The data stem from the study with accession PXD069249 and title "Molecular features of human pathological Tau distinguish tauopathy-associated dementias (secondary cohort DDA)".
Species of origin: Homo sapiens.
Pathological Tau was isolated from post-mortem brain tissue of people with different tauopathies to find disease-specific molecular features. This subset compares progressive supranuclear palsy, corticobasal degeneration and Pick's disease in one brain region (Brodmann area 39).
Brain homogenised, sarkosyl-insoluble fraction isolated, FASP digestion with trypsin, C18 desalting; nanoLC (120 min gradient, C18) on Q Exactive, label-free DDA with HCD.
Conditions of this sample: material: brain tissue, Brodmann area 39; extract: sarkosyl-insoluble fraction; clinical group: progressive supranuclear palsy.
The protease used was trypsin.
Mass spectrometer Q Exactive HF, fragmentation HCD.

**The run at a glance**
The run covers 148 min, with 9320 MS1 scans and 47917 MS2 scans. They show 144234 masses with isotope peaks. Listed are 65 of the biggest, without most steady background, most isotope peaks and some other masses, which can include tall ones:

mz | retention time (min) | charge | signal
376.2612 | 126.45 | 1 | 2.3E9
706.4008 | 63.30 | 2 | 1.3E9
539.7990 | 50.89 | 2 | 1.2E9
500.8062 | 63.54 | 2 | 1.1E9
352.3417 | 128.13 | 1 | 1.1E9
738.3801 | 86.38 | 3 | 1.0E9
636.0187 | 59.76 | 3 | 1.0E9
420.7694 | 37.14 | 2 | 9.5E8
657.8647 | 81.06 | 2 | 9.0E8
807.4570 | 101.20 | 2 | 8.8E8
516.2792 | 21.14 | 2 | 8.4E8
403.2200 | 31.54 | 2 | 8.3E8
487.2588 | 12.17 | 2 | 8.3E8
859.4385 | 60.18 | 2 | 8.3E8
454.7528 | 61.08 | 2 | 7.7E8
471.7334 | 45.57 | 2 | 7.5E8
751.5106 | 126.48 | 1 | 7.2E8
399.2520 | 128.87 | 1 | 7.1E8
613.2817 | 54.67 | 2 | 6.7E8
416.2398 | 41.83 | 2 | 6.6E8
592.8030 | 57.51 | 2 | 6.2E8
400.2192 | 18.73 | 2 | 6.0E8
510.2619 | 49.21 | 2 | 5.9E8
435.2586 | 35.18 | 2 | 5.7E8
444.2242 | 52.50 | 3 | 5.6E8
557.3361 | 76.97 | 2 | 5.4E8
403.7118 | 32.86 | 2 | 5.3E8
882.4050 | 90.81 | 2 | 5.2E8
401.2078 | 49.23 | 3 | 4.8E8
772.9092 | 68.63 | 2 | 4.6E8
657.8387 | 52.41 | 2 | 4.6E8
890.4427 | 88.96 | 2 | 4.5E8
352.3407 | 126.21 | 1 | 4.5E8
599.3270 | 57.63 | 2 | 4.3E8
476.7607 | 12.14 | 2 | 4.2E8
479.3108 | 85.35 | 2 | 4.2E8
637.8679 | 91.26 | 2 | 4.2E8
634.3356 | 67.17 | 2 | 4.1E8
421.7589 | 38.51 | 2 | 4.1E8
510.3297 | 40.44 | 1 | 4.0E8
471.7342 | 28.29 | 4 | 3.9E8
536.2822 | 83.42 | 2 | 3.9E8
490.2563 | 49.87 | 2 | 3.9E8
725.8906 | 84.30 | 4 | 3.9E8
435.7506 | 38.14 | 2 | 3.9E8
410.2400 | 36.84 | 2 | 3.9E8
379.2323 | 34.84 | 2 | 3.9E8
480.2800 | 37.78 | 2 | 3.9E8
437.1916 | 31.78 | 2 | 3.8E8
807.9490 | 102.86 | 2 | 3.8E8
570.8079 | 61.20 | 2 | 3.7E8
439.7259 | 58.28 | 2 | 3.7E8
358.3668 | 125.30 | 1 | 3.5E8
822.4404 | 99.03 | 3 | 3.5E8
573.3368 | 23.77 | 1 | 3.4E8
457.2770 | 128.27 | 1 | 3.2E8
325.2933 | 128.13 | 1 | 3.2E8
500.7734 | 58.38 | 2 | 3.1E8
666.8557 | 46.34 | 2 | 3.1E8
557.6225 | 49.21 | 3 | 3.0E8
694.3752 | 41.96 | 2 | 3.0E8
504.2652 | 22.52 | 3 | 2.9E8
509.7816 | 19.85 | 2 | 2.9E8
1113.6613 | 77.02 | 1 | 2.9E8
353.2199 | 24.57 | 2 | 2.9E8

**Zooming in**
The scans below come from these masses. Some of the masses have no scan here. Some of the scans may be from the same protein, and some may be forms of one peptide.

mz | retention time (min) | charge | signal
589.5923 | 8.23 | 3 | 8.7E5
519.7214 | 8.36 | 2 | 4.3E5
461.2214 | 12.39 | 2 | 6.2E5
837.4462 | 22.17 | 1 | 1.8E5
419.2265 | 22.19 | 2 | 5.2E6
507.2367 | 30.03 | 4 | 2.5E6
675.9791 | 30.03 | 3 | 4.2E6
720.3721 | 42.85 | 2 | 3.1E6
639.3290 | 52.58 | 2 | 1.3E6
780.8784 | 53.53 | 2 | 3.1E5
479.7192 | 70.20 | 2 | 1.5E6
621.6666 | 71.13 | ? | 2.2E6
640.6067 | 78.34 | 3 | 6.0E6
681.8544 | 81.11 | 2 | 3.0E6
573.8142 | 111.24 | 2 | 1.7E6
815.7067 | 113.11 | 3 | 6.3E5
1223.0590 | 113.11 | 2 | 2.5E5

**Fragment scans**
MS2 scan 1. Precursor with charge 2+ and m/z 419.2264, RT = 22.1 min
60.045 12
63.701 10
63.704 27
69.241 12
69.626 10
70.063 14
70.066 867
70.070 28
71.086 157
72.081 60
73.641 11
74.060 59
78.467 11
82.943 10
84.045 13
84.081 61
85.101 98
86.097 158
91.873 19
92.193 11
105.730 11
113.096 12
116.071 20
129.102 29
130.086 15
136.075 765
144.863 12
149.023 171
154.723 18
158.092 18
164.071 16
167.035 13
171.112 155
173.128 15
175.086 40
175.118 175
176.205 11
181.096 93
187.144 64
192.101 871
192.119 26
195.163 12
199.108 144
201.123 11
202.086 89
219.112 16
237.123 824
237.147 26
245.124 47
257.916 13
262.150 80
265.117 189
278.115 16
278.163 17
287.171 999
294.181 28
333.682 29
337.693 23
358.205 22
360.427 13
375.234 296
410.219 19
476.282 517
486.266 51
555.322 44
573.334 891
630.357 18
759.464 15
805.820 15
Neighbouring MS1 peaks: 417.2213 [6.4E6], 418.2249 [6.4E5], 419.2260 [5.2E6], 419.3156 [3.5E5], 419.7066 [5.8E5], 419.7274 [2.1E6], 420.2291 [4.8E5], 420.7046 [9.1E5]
Putative peptide: YTPTISR (confident)
From: Proteasome subunit beta type-2 (PSMB2, P49721)
Peak identities:
m/z 175.118: y1
m/z 262.150: y2
m/z 375.234: y3
m/z 476.282: y4
m/z 573.334: y5
m/z 287.171: y5^2
m/z 337.693: y6^2
m/z 265.117: b2
m/z 158.092: y1-NH3
m/z 245.124: y2-NH3
m/z 358.205: y3-NH3
m/z 555.322: y5-H2O
m/z 278.163: y5-H2O^2
m/z 237.123: a2
m/z 410.219: prec-H2O^2
m/z 171.112: internal-TP-CO
m/z 173.128: internal-IS-CO
m/z 181.096: internal-TP-H2O
m/z 199.108: internal-TP
m/z 201.123: internal-IS
m/z 60.045: immonium S
m/z 70.066: immonium P
m/z 74.060: immonium T
m/z 86.097: immonium L/I
m/z 136.075: immonium Y

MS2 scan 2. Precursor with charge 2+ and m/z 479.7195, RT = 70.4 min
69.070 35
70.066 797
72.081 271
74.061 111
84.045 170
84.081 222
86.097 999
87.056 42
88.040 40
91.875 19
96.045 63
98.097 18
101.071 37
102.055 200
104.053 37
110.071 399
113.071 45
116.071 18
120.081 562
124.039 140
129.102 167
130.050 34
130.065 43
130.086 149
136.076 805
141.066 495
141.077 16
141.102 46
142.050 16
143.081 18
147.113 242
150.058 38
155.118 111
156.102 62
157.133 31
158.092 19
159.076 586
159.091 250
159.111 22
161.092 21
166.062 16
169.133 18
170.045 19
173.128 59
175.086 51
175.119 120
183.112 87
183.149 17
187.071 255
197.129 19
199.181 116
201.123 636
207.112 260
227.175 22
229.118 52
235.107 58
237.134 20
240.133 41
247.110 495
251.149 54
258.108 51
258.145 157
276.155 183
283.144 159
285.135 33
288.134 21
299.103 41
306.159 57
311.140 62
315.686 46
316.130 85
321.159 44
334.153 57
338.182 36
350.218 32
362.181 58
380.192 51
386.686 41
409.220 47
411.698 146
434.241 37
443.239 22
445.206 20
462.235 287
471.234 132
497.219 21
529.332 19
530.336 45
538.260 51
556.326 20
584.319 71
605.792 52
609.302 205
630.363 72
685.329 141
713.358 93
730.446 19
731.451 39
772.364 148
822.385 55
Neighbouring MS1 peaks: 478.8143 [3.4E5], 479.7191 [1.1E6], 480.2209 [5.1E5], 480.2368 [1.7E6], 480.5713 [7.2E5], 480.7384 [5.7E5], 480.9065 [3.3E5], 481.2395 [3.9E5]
Putative peptide: GEYFWEK (confident)
From: von Willebrand factor (VWF, P04275)
Peak identities:
m/z 147.113: y1
m/z 276.155: y2
m/z 462.235: y3
m/z 609.302: y4
m/z 772.364: y5
m/z 386.686: y5^2
m/z 187.071: b2
m/z 129.102: y1-H2O
m/z 130.086: y1-NH3
m/z 258.145: y2-H2O
m/z 445.206: y3-NH3
m/z 159.076: a2
m/z 497.219: internal-YFW
m/z 84.045: immonium E-H2O
m/z 84.081: immonium K-NH3
m/z 102.055: immonium E
m/z 120.081: immonium F
m/z 136.076: immonium Y
m/z 159.091: immonium W

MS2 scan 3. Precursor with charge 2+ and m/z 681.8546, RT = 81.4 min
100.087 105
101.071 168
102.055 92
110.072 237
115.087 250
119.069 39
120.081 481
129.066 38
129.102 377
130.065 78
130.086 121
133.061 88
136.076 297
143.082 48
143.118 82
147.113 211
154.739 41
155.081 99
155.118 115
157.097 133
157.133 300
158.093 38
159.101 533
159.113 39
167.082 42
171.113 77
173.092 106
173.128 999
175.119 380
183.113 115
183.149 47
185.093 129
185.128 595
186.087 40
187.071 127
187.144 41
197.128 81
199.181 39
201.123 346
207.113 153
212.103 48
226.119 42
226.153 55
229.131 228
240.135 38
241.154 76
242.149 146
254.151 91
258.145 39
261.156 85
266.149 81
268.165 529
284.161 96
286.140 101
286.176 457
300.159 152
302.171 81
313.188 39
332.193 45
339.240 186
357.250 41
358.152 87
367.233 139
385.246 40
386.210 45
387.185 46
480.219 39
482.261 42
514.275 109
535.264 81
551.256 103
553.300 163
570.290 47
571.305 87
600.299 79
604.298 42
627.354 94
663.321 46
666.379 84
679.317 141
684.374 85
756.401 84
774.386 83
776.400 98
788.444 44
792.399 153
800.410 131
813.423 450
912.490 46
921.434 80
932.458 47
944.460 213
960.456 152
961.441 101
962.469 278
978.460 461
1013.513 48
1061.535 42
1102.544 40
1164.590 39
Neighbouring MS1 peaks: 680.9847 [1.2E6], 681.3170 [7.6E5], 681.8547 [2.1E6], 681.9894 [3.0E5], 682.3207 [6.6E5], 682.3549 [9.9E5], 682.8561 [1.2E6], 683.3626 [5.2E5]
Putative peptide: ERREIQAWM[Oxidation]K (fairly confident)
From: Ciliogenesis and planar polarity effector 1 (CPLANE1, Q9H799)
Peak identities:
m/z 147.113: y1
m/z 480.219: y3
m/z 551.256: y4
m/z 679.317: y5
m/z 792.399: y6
m/z 921.434: y7
m/z 571.305: b4
m/z 684.374: b5
m/z 129.102: y1-H2O
m/z 130.086: y1-NH3
m/z 666.379: b5-H2O
m/z 102.055: a1
m/z 101.071: immonium Q

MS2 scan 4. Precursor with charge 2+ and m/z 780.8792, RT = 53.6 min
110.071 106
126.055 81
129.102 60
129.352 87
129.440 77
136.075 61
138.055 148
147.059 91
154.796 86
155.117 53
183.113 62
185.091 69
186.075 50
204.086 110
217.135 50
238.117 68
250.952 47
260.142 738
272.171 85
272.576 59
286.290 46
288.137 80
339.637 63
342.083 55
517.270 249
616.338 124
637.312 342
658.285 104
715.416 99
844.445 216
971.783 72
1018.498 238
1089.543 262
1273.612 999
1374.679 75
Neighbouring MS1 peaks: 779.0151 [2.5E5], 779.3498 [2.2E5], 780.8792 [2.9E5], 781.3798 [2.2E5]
Putative peptide: C[Propionamide]LPSAC[Propionamide]EVVTGSPR (confident)
From: von Willebrand factor (VWF, P04275)
Peak identities:
m/z 272.171: y2
m/z 517.270: y5
m/z 616.338: y6
m/z 715.416: y7
m/z 844.445: y8
m/z 1018.498: y9
m/z 1089.543: y10
m/z 1273.612: y12
m/z 637.312: y12^2
m/z 288.137: b2
m/z 147.059: a1
m/z 260.142: a2
m/z 185.091: internal-PS
m/z 658.285: internal-PSAC[Propionamide]EV

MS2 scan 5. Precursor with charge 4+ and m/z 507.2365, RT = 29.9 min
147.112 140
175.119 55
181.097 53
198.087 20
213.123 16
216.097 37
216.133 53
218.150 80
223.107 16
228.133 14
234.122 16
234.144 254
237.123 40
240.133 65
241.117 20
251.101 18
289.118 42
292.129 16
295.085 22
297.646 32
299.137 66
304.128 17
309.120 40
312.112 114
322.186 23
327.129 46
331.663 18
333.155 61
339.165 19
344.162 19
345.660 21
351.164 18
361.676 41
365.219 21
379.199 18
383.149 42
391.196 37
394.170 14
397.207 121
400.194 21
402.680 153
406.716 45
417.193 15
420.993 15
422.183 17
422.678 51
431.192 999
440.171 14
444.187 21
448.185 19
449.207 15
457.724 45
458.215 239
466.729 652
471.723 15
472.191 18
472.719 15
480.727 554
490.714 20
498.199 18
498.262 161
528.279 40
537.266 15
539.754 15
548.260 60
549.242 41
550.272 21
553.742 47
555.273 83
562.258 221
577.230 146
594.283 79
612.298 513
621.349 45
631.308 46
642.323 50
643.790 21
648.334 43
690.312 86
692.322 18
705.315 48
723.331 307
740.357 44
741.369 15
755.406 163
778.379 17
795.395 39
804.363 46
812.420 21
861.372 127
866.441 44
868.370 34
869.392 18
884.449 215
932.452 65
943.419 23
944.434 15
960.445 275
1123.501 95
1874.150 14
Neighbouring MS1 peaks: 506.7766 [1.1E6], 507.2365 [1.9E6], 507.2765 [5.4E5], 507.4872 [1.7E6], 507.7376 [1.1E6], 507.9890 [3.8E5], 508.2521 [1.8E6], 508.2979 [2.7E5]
Putative peptide: C[Propionamide]HAGHLNGVYYQGGTYSK (confident)
From: Fibrinogen gamma chain (FGG, P02679)
Peak identities:
m/z 147.112: y1
m/z 234.144: y2
m/z 397.207: y3
m/z 555.273: y5
m/z 612.298: y6
m/z 740.357: y7
m/z 312.112: b2
m/z 383.149: b3
m/z 440.171: b4
m/z 577.230: b5
m/z 289.118: b5^2
m/z 690.312: b6
m/z 345.660: b6^2
m/z 804.363: b7
m/z 402.680: b7^2
m/z 861.372: b8
m/z 431.192: b8^2
m/z 960.445: b9
m/z 480.727: b9^2
m/z 1123.501: b10
m/z 562.258: b10^2
m/z 643.790: b11^2
m/z 216.133: y2-H2O
m/z 379.199: y3-H2O
m/z 241.117: y4-NH3^2
m/z 537.266: y5-H2O
m/z 594.283: y6-H2O
m/z 297.646: y6-H2O^2
m/z 723.331: y7-NH3
m/z 361.676: y7-H2O^2
m/z 394.170: b7-NH3^2
m/z 422.183: b8-H2O^2
m/z 422.678: b8-NH3^2
m/z 943.419: b9-NH3
m/z 471.723: b9-H2O^2
m/z 553.742: b10-NH3^2
m/z 932.452: a9
m/z 198.087: internal-GGT-H2O
m/z 216.097: internal-GGT
m/z 223.107: internal-YS-CO
m/z 228.133: internal-LN
m/z 251.101: internal-YS
m/z 292.129: internal-YQ

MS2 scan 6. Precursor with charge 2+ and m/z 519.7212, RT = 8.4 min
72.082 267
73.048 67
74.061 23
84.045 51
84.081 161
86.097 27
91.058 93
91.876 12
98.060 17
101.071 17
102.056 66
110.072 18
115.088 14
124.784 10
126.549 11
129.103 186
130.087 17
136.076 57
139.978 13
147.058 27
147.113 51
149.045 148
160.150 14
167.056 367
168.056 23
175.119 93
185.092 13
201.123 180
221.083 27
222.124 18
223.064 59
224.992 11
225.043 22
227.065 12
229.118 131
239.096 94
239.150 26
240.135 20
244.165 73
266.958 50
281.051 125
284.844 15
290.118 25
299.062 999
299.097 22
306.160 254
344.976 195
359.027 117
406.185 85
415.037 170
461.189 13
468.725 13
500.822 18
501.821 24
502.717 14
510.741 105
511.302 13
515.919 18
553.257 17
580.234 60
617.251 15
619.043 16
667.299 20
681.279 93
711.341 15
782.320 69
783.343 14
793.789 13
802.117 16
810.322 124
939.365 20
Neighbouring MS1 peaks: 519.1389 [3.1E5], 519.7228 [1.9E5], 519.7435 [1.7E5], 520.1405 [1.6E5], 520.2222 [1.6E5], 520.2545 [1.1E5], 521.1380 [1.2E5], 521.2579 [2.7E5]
Putative peptide: VEETC[Propionamide]GC[Propionamide]R (confident)
From: von Willebrand factor (VWF, P04275)
Peak identities:
m/z 175.119: y1
m/z 406.185: y3
m/z 580.234: y4
m/z 681.279: y5
m/z 810.322: y6
m/z 939.365: y7
m/z 229.118: b2
m/z 201.123: a2
m/z 72.082: immonium V
m/z 74.061: immonium T
m/z 84.045: immonium E-H2O
m/z 102.056: immonium E

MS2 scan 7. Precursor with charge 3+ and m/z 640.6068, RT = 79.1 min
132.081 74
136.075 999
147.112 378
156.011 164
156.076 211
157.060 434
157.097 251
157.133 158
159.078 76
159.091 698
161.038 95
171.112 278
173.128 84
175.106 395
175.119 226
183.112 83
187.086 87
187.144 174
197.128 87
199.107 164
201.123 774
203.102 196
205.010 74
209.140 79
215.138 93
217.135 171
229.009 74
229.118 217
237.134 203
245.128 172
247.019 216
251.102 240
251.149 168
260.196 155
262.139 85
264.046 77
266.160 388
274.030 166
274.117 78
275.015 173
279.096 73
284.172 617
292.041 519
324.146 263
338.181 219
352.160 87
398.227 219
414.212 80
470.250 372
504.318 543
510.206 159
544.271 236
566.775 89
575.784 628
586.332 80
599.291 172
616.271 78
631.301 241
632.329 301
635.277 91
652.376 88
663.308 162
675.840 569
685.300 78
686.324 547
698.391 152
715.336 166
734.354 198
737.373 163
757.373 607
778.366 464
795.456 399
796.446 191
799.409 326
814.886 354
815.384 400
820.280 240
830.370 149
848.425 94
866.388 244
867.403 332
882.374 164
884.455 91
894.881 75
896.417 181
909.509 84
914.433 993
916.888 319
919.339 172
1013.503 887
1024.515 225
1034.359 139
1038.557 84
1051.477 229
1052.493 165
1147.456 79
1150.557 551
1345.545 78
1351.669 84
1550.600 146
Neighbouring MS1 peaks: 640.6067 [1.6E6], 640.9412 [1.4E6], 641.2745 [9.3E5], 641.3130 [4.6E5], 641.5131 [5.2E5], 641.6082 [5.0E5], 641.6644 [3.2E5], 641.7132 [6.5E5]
Putative peptide: none found

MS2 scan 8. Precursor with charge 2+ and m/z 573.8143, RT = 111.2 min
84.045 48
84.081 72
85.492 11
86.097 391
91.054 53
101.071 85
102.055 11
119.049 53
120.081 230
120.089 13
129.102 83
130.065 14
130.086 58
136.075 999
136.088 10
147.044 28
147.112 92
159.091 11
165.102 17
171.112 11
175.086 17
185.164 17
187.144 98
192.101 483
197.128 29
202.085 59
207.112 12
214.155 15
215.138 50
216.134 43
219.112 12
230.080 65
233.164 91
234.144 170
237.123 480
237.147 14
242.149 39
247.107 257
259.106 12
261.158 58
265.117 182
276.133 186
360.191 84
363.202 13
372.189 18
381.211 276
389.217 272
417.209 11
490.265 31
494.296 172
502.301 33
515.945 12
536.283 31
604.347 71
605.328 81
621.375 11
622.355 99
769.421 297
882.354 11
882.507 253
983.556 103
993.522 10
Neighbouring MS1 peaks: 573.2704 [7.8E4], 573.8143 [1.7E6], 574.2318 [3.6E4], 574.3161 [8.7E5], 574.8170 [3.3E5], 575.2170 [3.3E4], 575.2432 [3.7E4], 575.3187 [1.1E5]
Putative peptide: YTLFQIFSK (confident)
From: von Willebrand factor (VWF, P04275)
Peak identities:
m/z 147.112: y1
m/z 234.144: y2
m/z 381.211: y3
m/z 494.296: y4
m/z 622.355: y5
m/z 769.421: y6
m/z 882.507: y7
m/z 983.556: y8
m/z 265.117: b2
m/z 129.102: y1-H2O
m/z 130.086: y1-NH3
m/z 216.134: y2-H2O
m/z 363.202: y3-H2O
m/z 604.347: y5-H2O
m/z 605.328: y5-NH3
m/z 247.107: b2-H2O
m/z 360.191: b3-H2O
m/z 237.123: a2
m/z 187.144: internal-TL-CO
m/z 197.128: internal-TL-H2O
m/z 214.155: internal-QI-CO
m/z 215.138: internal-TL
m/z 233.164: internal-LF-CO
m/z 242.149: internal-QI
m/z 261.158: internal-LF
m/z 276.133: internal-FQ
m/z 389.217: internal-LFQ
m/z 490.265: internal-TLFQ
m/z 502.301: internal-LFQI
m/z 536.283: internal-FQIF
m/z 84.045: immonium Q-NH3
m/z 84.081: immonium K-NH3
m/z 86.097: immonium L/I
m/z 101.071: immonium Q
m/z 120.081: immonium F
m/z 136.075: immonium Y

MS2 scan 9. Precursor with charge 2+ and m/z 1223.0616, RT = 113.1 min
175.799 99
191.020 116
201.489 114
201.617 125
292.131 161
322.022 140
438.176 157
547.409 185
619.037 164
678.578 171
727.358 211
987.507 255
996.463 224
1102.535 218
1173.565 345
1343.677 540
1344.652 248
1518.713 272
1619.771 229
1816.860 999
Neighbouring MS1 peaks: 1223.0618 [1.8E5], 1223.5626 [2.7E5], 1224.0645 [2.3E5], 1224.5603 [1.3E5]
Putative peptide: FGSYC[Propionamide]PTTC[Propionamide]GIADFLSTYQTK (fairly confident)
From: Fibrinogen gamma chain (FGG, P02679)
Peak identities:
m/z 727.358: y6
m/z 987.507: y8
m/z 1102.535: y9
m/z 1173.565: y10
m/z 1343.677: y12
m/z 1816.860: y16
m/z 292.131: b3

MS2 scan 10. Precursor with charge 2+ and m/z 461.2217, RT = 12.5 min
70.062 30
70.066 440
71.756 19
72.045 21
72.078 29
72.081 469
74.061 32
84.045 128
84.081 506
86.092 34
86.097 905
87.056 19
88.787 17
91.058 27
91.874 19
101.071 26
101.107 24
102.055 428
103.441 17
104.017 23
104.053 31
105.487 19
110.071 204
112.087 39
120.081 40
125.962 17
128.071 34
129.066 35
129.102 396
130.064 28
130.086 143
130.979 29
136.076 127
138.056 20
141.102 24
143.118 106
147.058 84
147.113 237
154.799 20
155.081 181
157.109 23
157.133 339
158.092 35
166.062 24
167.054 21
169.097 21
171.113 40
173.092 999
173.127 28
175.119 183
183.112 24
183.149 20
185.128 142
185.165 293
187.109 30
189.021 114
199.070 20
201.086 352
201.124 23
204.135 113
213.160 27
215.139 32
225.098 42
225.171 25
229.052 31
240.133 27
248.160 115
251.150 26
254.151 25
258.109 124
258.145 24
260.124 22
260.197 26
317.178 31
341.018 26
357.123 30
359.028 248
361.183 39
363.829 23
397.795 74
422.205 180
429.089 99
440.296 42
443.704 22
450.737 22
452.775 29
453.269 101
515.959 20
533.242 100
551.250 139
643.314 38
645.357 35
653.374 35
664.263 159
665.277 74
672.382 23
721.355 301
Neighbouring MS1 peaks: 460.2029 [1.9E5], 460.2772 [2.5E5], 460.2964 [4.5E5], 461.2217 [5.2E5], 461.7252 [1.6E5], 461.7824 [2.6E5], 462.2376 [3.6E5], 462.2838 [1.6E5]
Putative peptide: AEGLEC[Propionamide]TK (confident)
From: von Willebrand factor (VWF, P04275)
Peak identities:
m/z 147.113: y1
m/z 248.160: y2
m/z 422.205: y3
m/z 551.250: y4
m/z 721.355: y6
m/z 361.183: y6^2
m/z 201.086: b2
m/z 258.109: b3
m/z 129.102: y1-H2O
m/z 130.086: y1-NH3
m/z 533.242: y4-H2O
m/z 173.092: a2
m/z 74.061: immonium T
m/z 84.045: immonium E-H2O
m/z 84.081: immonium K-NH3
m/z 86.097: immonium L/I
m/z 101.107: immonium K
m/z 102.055: immonium E

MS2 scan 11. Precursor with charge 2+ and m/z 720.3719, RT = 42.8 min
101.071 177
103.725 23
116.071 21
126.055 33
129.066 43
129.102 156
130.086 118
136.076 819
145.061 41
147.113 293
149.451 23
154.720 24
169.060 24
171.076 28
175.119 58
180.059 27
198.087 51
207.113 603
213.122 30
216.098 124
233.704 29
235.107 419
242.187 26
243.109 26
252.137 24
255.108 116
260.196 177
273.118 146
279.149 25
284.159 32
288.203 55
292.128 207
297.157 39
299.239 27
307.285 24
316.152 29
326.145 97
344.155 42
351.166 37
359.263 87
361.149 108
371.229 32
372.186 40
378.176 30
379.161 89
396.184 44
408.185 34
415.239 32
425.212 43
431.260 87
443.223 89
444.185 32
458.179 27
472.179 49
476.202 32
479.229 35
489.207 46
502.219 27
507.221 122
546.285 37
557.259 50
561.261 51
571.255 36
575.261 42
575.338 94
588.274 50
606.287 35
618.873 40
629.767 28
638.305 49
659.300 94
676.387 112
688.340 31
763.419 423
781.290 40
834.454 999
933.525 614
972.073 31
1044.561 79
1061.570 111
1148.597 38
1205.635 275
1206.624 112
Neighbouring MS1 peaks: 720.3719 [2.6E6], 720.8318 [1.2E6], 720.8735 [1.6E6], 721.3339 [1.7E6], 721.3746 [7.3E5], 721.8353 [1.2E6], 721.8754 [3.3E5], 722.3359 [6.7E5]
Putative peptide: YAGSQVASTSEVLK (confident)
From: von Willebrand factor (VWF, P04275)
Peak identities:
m/z 147.113: y1
m/z 260.196: y2
m/z 359.263: y3
m/z 575.338: y5
m/z 676.387: y6
m/z 763.419: y7
m/z 834.454: y8
m/z 933.525: y9
m/z 1205.635: y12
m/z 235.107: b2
m/z 292.128: b3
m/z 379.161: b4
m/z 507.221: b5
m/z 606.287: b6
m/z 129.102: y1-H2O
m/z 130.086: y1-NH3
m/z 242.187: y2-H2O
m/z 1044.561: y10-NH3
m/z 361.149: b4-H2O
m/z 489.207: b5-H2O
m/z 588.274: b6-H2O
m/z 207.113: a2
m/z 351.166: a4
m/z 129.066: internal-AG
m/z 145.061: internal-GS
m/z 198.087: internal-SQ-H2O
m/z 216.098: internal-SQ
m/z 255.108: internal-GSQ-H2O
m/z 273.118: internal-GSQ
m/z 316.152: internal-SEV
m/z 344.155: internal-AGSQ
m/z 372.186: internal-GSQV
m/z 101.071: immonium Q
m/z 136.076: immonium Y

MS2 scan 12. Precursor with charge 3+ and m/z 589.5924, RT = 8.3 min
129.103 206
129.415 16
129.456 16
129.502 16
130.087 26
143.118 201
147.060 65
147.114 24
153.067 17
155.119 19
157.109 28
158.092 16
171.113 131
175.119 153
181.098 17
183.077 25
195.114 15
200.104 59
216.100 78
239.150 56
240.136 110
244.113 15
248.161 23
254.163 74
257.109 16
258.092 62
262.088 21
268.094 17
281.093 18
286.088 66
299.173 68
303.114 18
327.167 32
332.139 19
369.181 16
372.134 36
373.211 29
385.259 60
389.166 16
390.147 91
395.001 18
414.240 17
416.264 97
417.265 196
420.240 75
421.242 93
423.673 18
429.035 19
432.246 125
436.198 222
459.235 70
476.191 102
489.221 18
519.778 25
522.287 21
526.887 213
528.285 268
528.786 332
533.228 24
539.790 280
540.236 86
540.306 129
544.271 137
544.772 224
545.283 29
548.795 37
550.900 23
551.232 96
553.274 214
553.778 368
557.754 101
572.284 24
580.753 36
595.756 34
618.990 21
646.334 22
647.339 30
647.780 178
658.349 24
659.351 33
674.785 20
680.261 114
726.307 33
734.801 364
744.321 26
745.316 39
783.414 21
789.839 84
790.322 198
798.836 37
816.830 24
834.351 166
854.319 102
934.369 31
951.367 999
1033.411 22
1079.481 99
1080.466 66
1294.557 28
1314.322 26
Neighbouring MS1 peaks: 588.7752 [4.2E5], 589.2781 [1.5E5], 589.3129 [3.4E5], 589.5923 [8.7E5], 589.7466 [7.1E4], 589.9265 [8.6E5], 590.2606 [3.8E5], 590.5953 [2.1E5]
Putative peptide: VAQC[Propionamide]SQKPC[Propionamide]EDSC[Propionamide]R (confident)
From: von Willebrand factor (VWF, P04275)
Peak identities:
m/z 175.119: y1
m/z 436.198: y3
m/z 551.232: y4
m/z 680.261: y5
m/z 854.319: y6
m/z 951.367: y7
m/z 476.191: y7^2
m/z 540.236: y8^2
m/z 1294.557: y10
m/z 647.780: y10^2
m/z 734.801: y11^2
m/z 798.836: y12^2
m/z 834.351: y13^2
m/z 171.113: b2
m/z 299.173: b3
m/z 157.109: y1-H2O
m/z 158.092: y1-NH3
m/z 332.139: y2-NH3
m/z 595.756: y9-NH3^2
m/z 789.839: y12-H2O^2
m/z 790.322: y12-NH3^2
m/z 143.118: a2
m/z 200.104: internal-AQ
m/z 216.100: internal-SQ
m/z 262.088: internal-C[Propionamide]S
m/z 303.114: internal-QC[Propionamide]
m/z 372.134: internal-QC[Propionamide]S-H2O
m/z 390.147: internal-QC[Propionamide]S

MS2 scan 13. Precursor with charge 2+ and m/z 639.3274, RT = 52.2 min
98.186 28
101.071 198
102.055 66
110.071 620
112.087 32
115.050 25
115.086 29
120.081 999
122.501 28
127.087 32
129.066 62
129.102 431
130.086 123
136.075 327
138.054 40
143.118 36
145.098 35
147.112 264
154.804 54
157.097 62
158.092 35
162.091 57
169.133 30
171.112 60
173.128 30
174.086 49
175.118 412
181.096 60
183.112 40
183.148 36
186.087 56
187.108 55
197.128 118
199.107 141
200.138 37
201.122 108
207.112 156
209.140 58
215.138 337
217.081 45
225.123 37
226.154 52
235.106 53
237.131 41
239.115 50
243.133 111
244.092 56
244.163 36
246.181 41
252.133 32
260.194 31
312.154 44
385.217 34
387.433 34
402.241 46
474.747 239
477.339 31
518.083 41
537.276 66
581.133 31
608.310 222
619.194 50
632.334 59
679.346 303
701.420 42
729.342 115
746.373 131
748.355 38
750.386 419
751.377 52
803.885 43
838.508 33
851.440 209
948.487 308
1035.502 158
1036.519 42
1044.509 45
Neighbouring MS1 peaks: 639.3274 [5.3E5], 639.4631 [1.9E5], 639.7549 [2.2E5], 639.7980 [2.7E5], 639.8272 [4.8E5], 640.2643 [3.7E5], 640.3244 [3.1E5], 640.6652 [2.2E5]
Putative peptide: ELSPTAAANFTR (confident)
From: Proteasome subunit beta type-2 (PSMB2, P49721)
Peak identities:
m/z 175.118: y1
m/z 537.276: y4
m/z 608.310: y5
m/z 679.346: y6
m/z 750.386: y7
m/z 851.440: y8
m/z 948.487: y9
m/z 474.747: y9^2
m/z 243.133: b2
m/z 158.092: y1-NH3
m/z 225.123: b2-H2O
m/z 312.154: b3-H2O
m/z 102.055: a1
m/z 215.138: a2
m/z 171.112: internal-PT-CO
m/z 173.128: internal-LS-CO
m/z 181.096: internal-PT-H2O
m/z 183.112: internal-LS-H2O
m/z 186.087: internal-AN
m/z 199.107: internal-PT
m/z 201.122: internal-LS
m/z 112.087: immonium R-NH3
m/z 120.081: immonium F

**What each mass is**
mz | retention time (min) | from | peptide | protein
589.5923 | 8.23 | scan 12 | VAQC[Propionamide]SQKPC[Propionamide]EDSC[Propionamide]R | VWF
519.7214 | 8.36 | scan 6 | VEETC[Propionamide]GC[Propionamide]R | VWF
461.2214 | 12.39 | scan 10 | AEGLEC[Propionamide]TK | VWF
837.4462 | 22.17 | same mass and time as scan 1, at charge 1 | YTPTISR | PSMB2
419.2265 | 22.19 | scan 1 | YTPTISR | PSMB2
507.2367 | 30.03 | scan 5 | C[Propionamide]HAGHLNGVYYQGGTYSK | FGG
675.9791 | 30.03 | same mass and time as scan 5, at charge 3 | C[Propionamide]HAGHLNGVYYQGGTYSK | FGG
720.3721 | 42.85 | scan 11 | YAGSQVASTSEVLK | VWF
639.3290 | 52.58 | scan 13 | ELSPTAAANFTR | PSMB2
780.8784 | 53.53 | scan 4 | C[Propionamide]LPSAC[Propionamide]EVVTGSPR | VWF
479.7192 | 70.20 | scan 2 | GEYFWEK | VWF
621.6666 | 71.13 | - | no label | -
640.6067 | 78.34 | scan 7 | no label | -
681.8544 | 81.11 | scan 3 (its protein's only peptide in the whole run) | ERREIQAWM[Oxidation]K | CPLANE1 (rests on one peptide)
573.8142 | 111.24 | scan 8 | YTLFQIFSK | VWF
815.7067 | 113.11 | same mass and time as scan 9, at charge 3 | FGSYC[Propionamide]PTTC[Propionamide]GIADFLSTYQTK | FGG
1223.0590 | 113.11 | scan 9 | FGSYC[Propionamide]PTTC[Propionamide]GIADFLSTYQTK | FGG

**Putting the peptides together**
- Scans 1 and 13: 2 peptides of Proteasome subunit beta type-2 (PSMB2, P49721). These scans cover residues 74-85 and 147-153 of its 201 residues.
- Scans 2, 4, 6, 8, 10, 11 and 12: 7 peptides of von Willebrand factor (VWF, P04275). These scans cover residues 783-790, 1349-1371, 1936-1943, 2465-2478, 2494-2507 and 2682-2688 of its 2813 residues.
- Scans 5 and 9: 2 peptides of Fibrinogen gamma chain (FGG, P02679). These scans cover residues 41-61 and 365-382 of its 453 residues.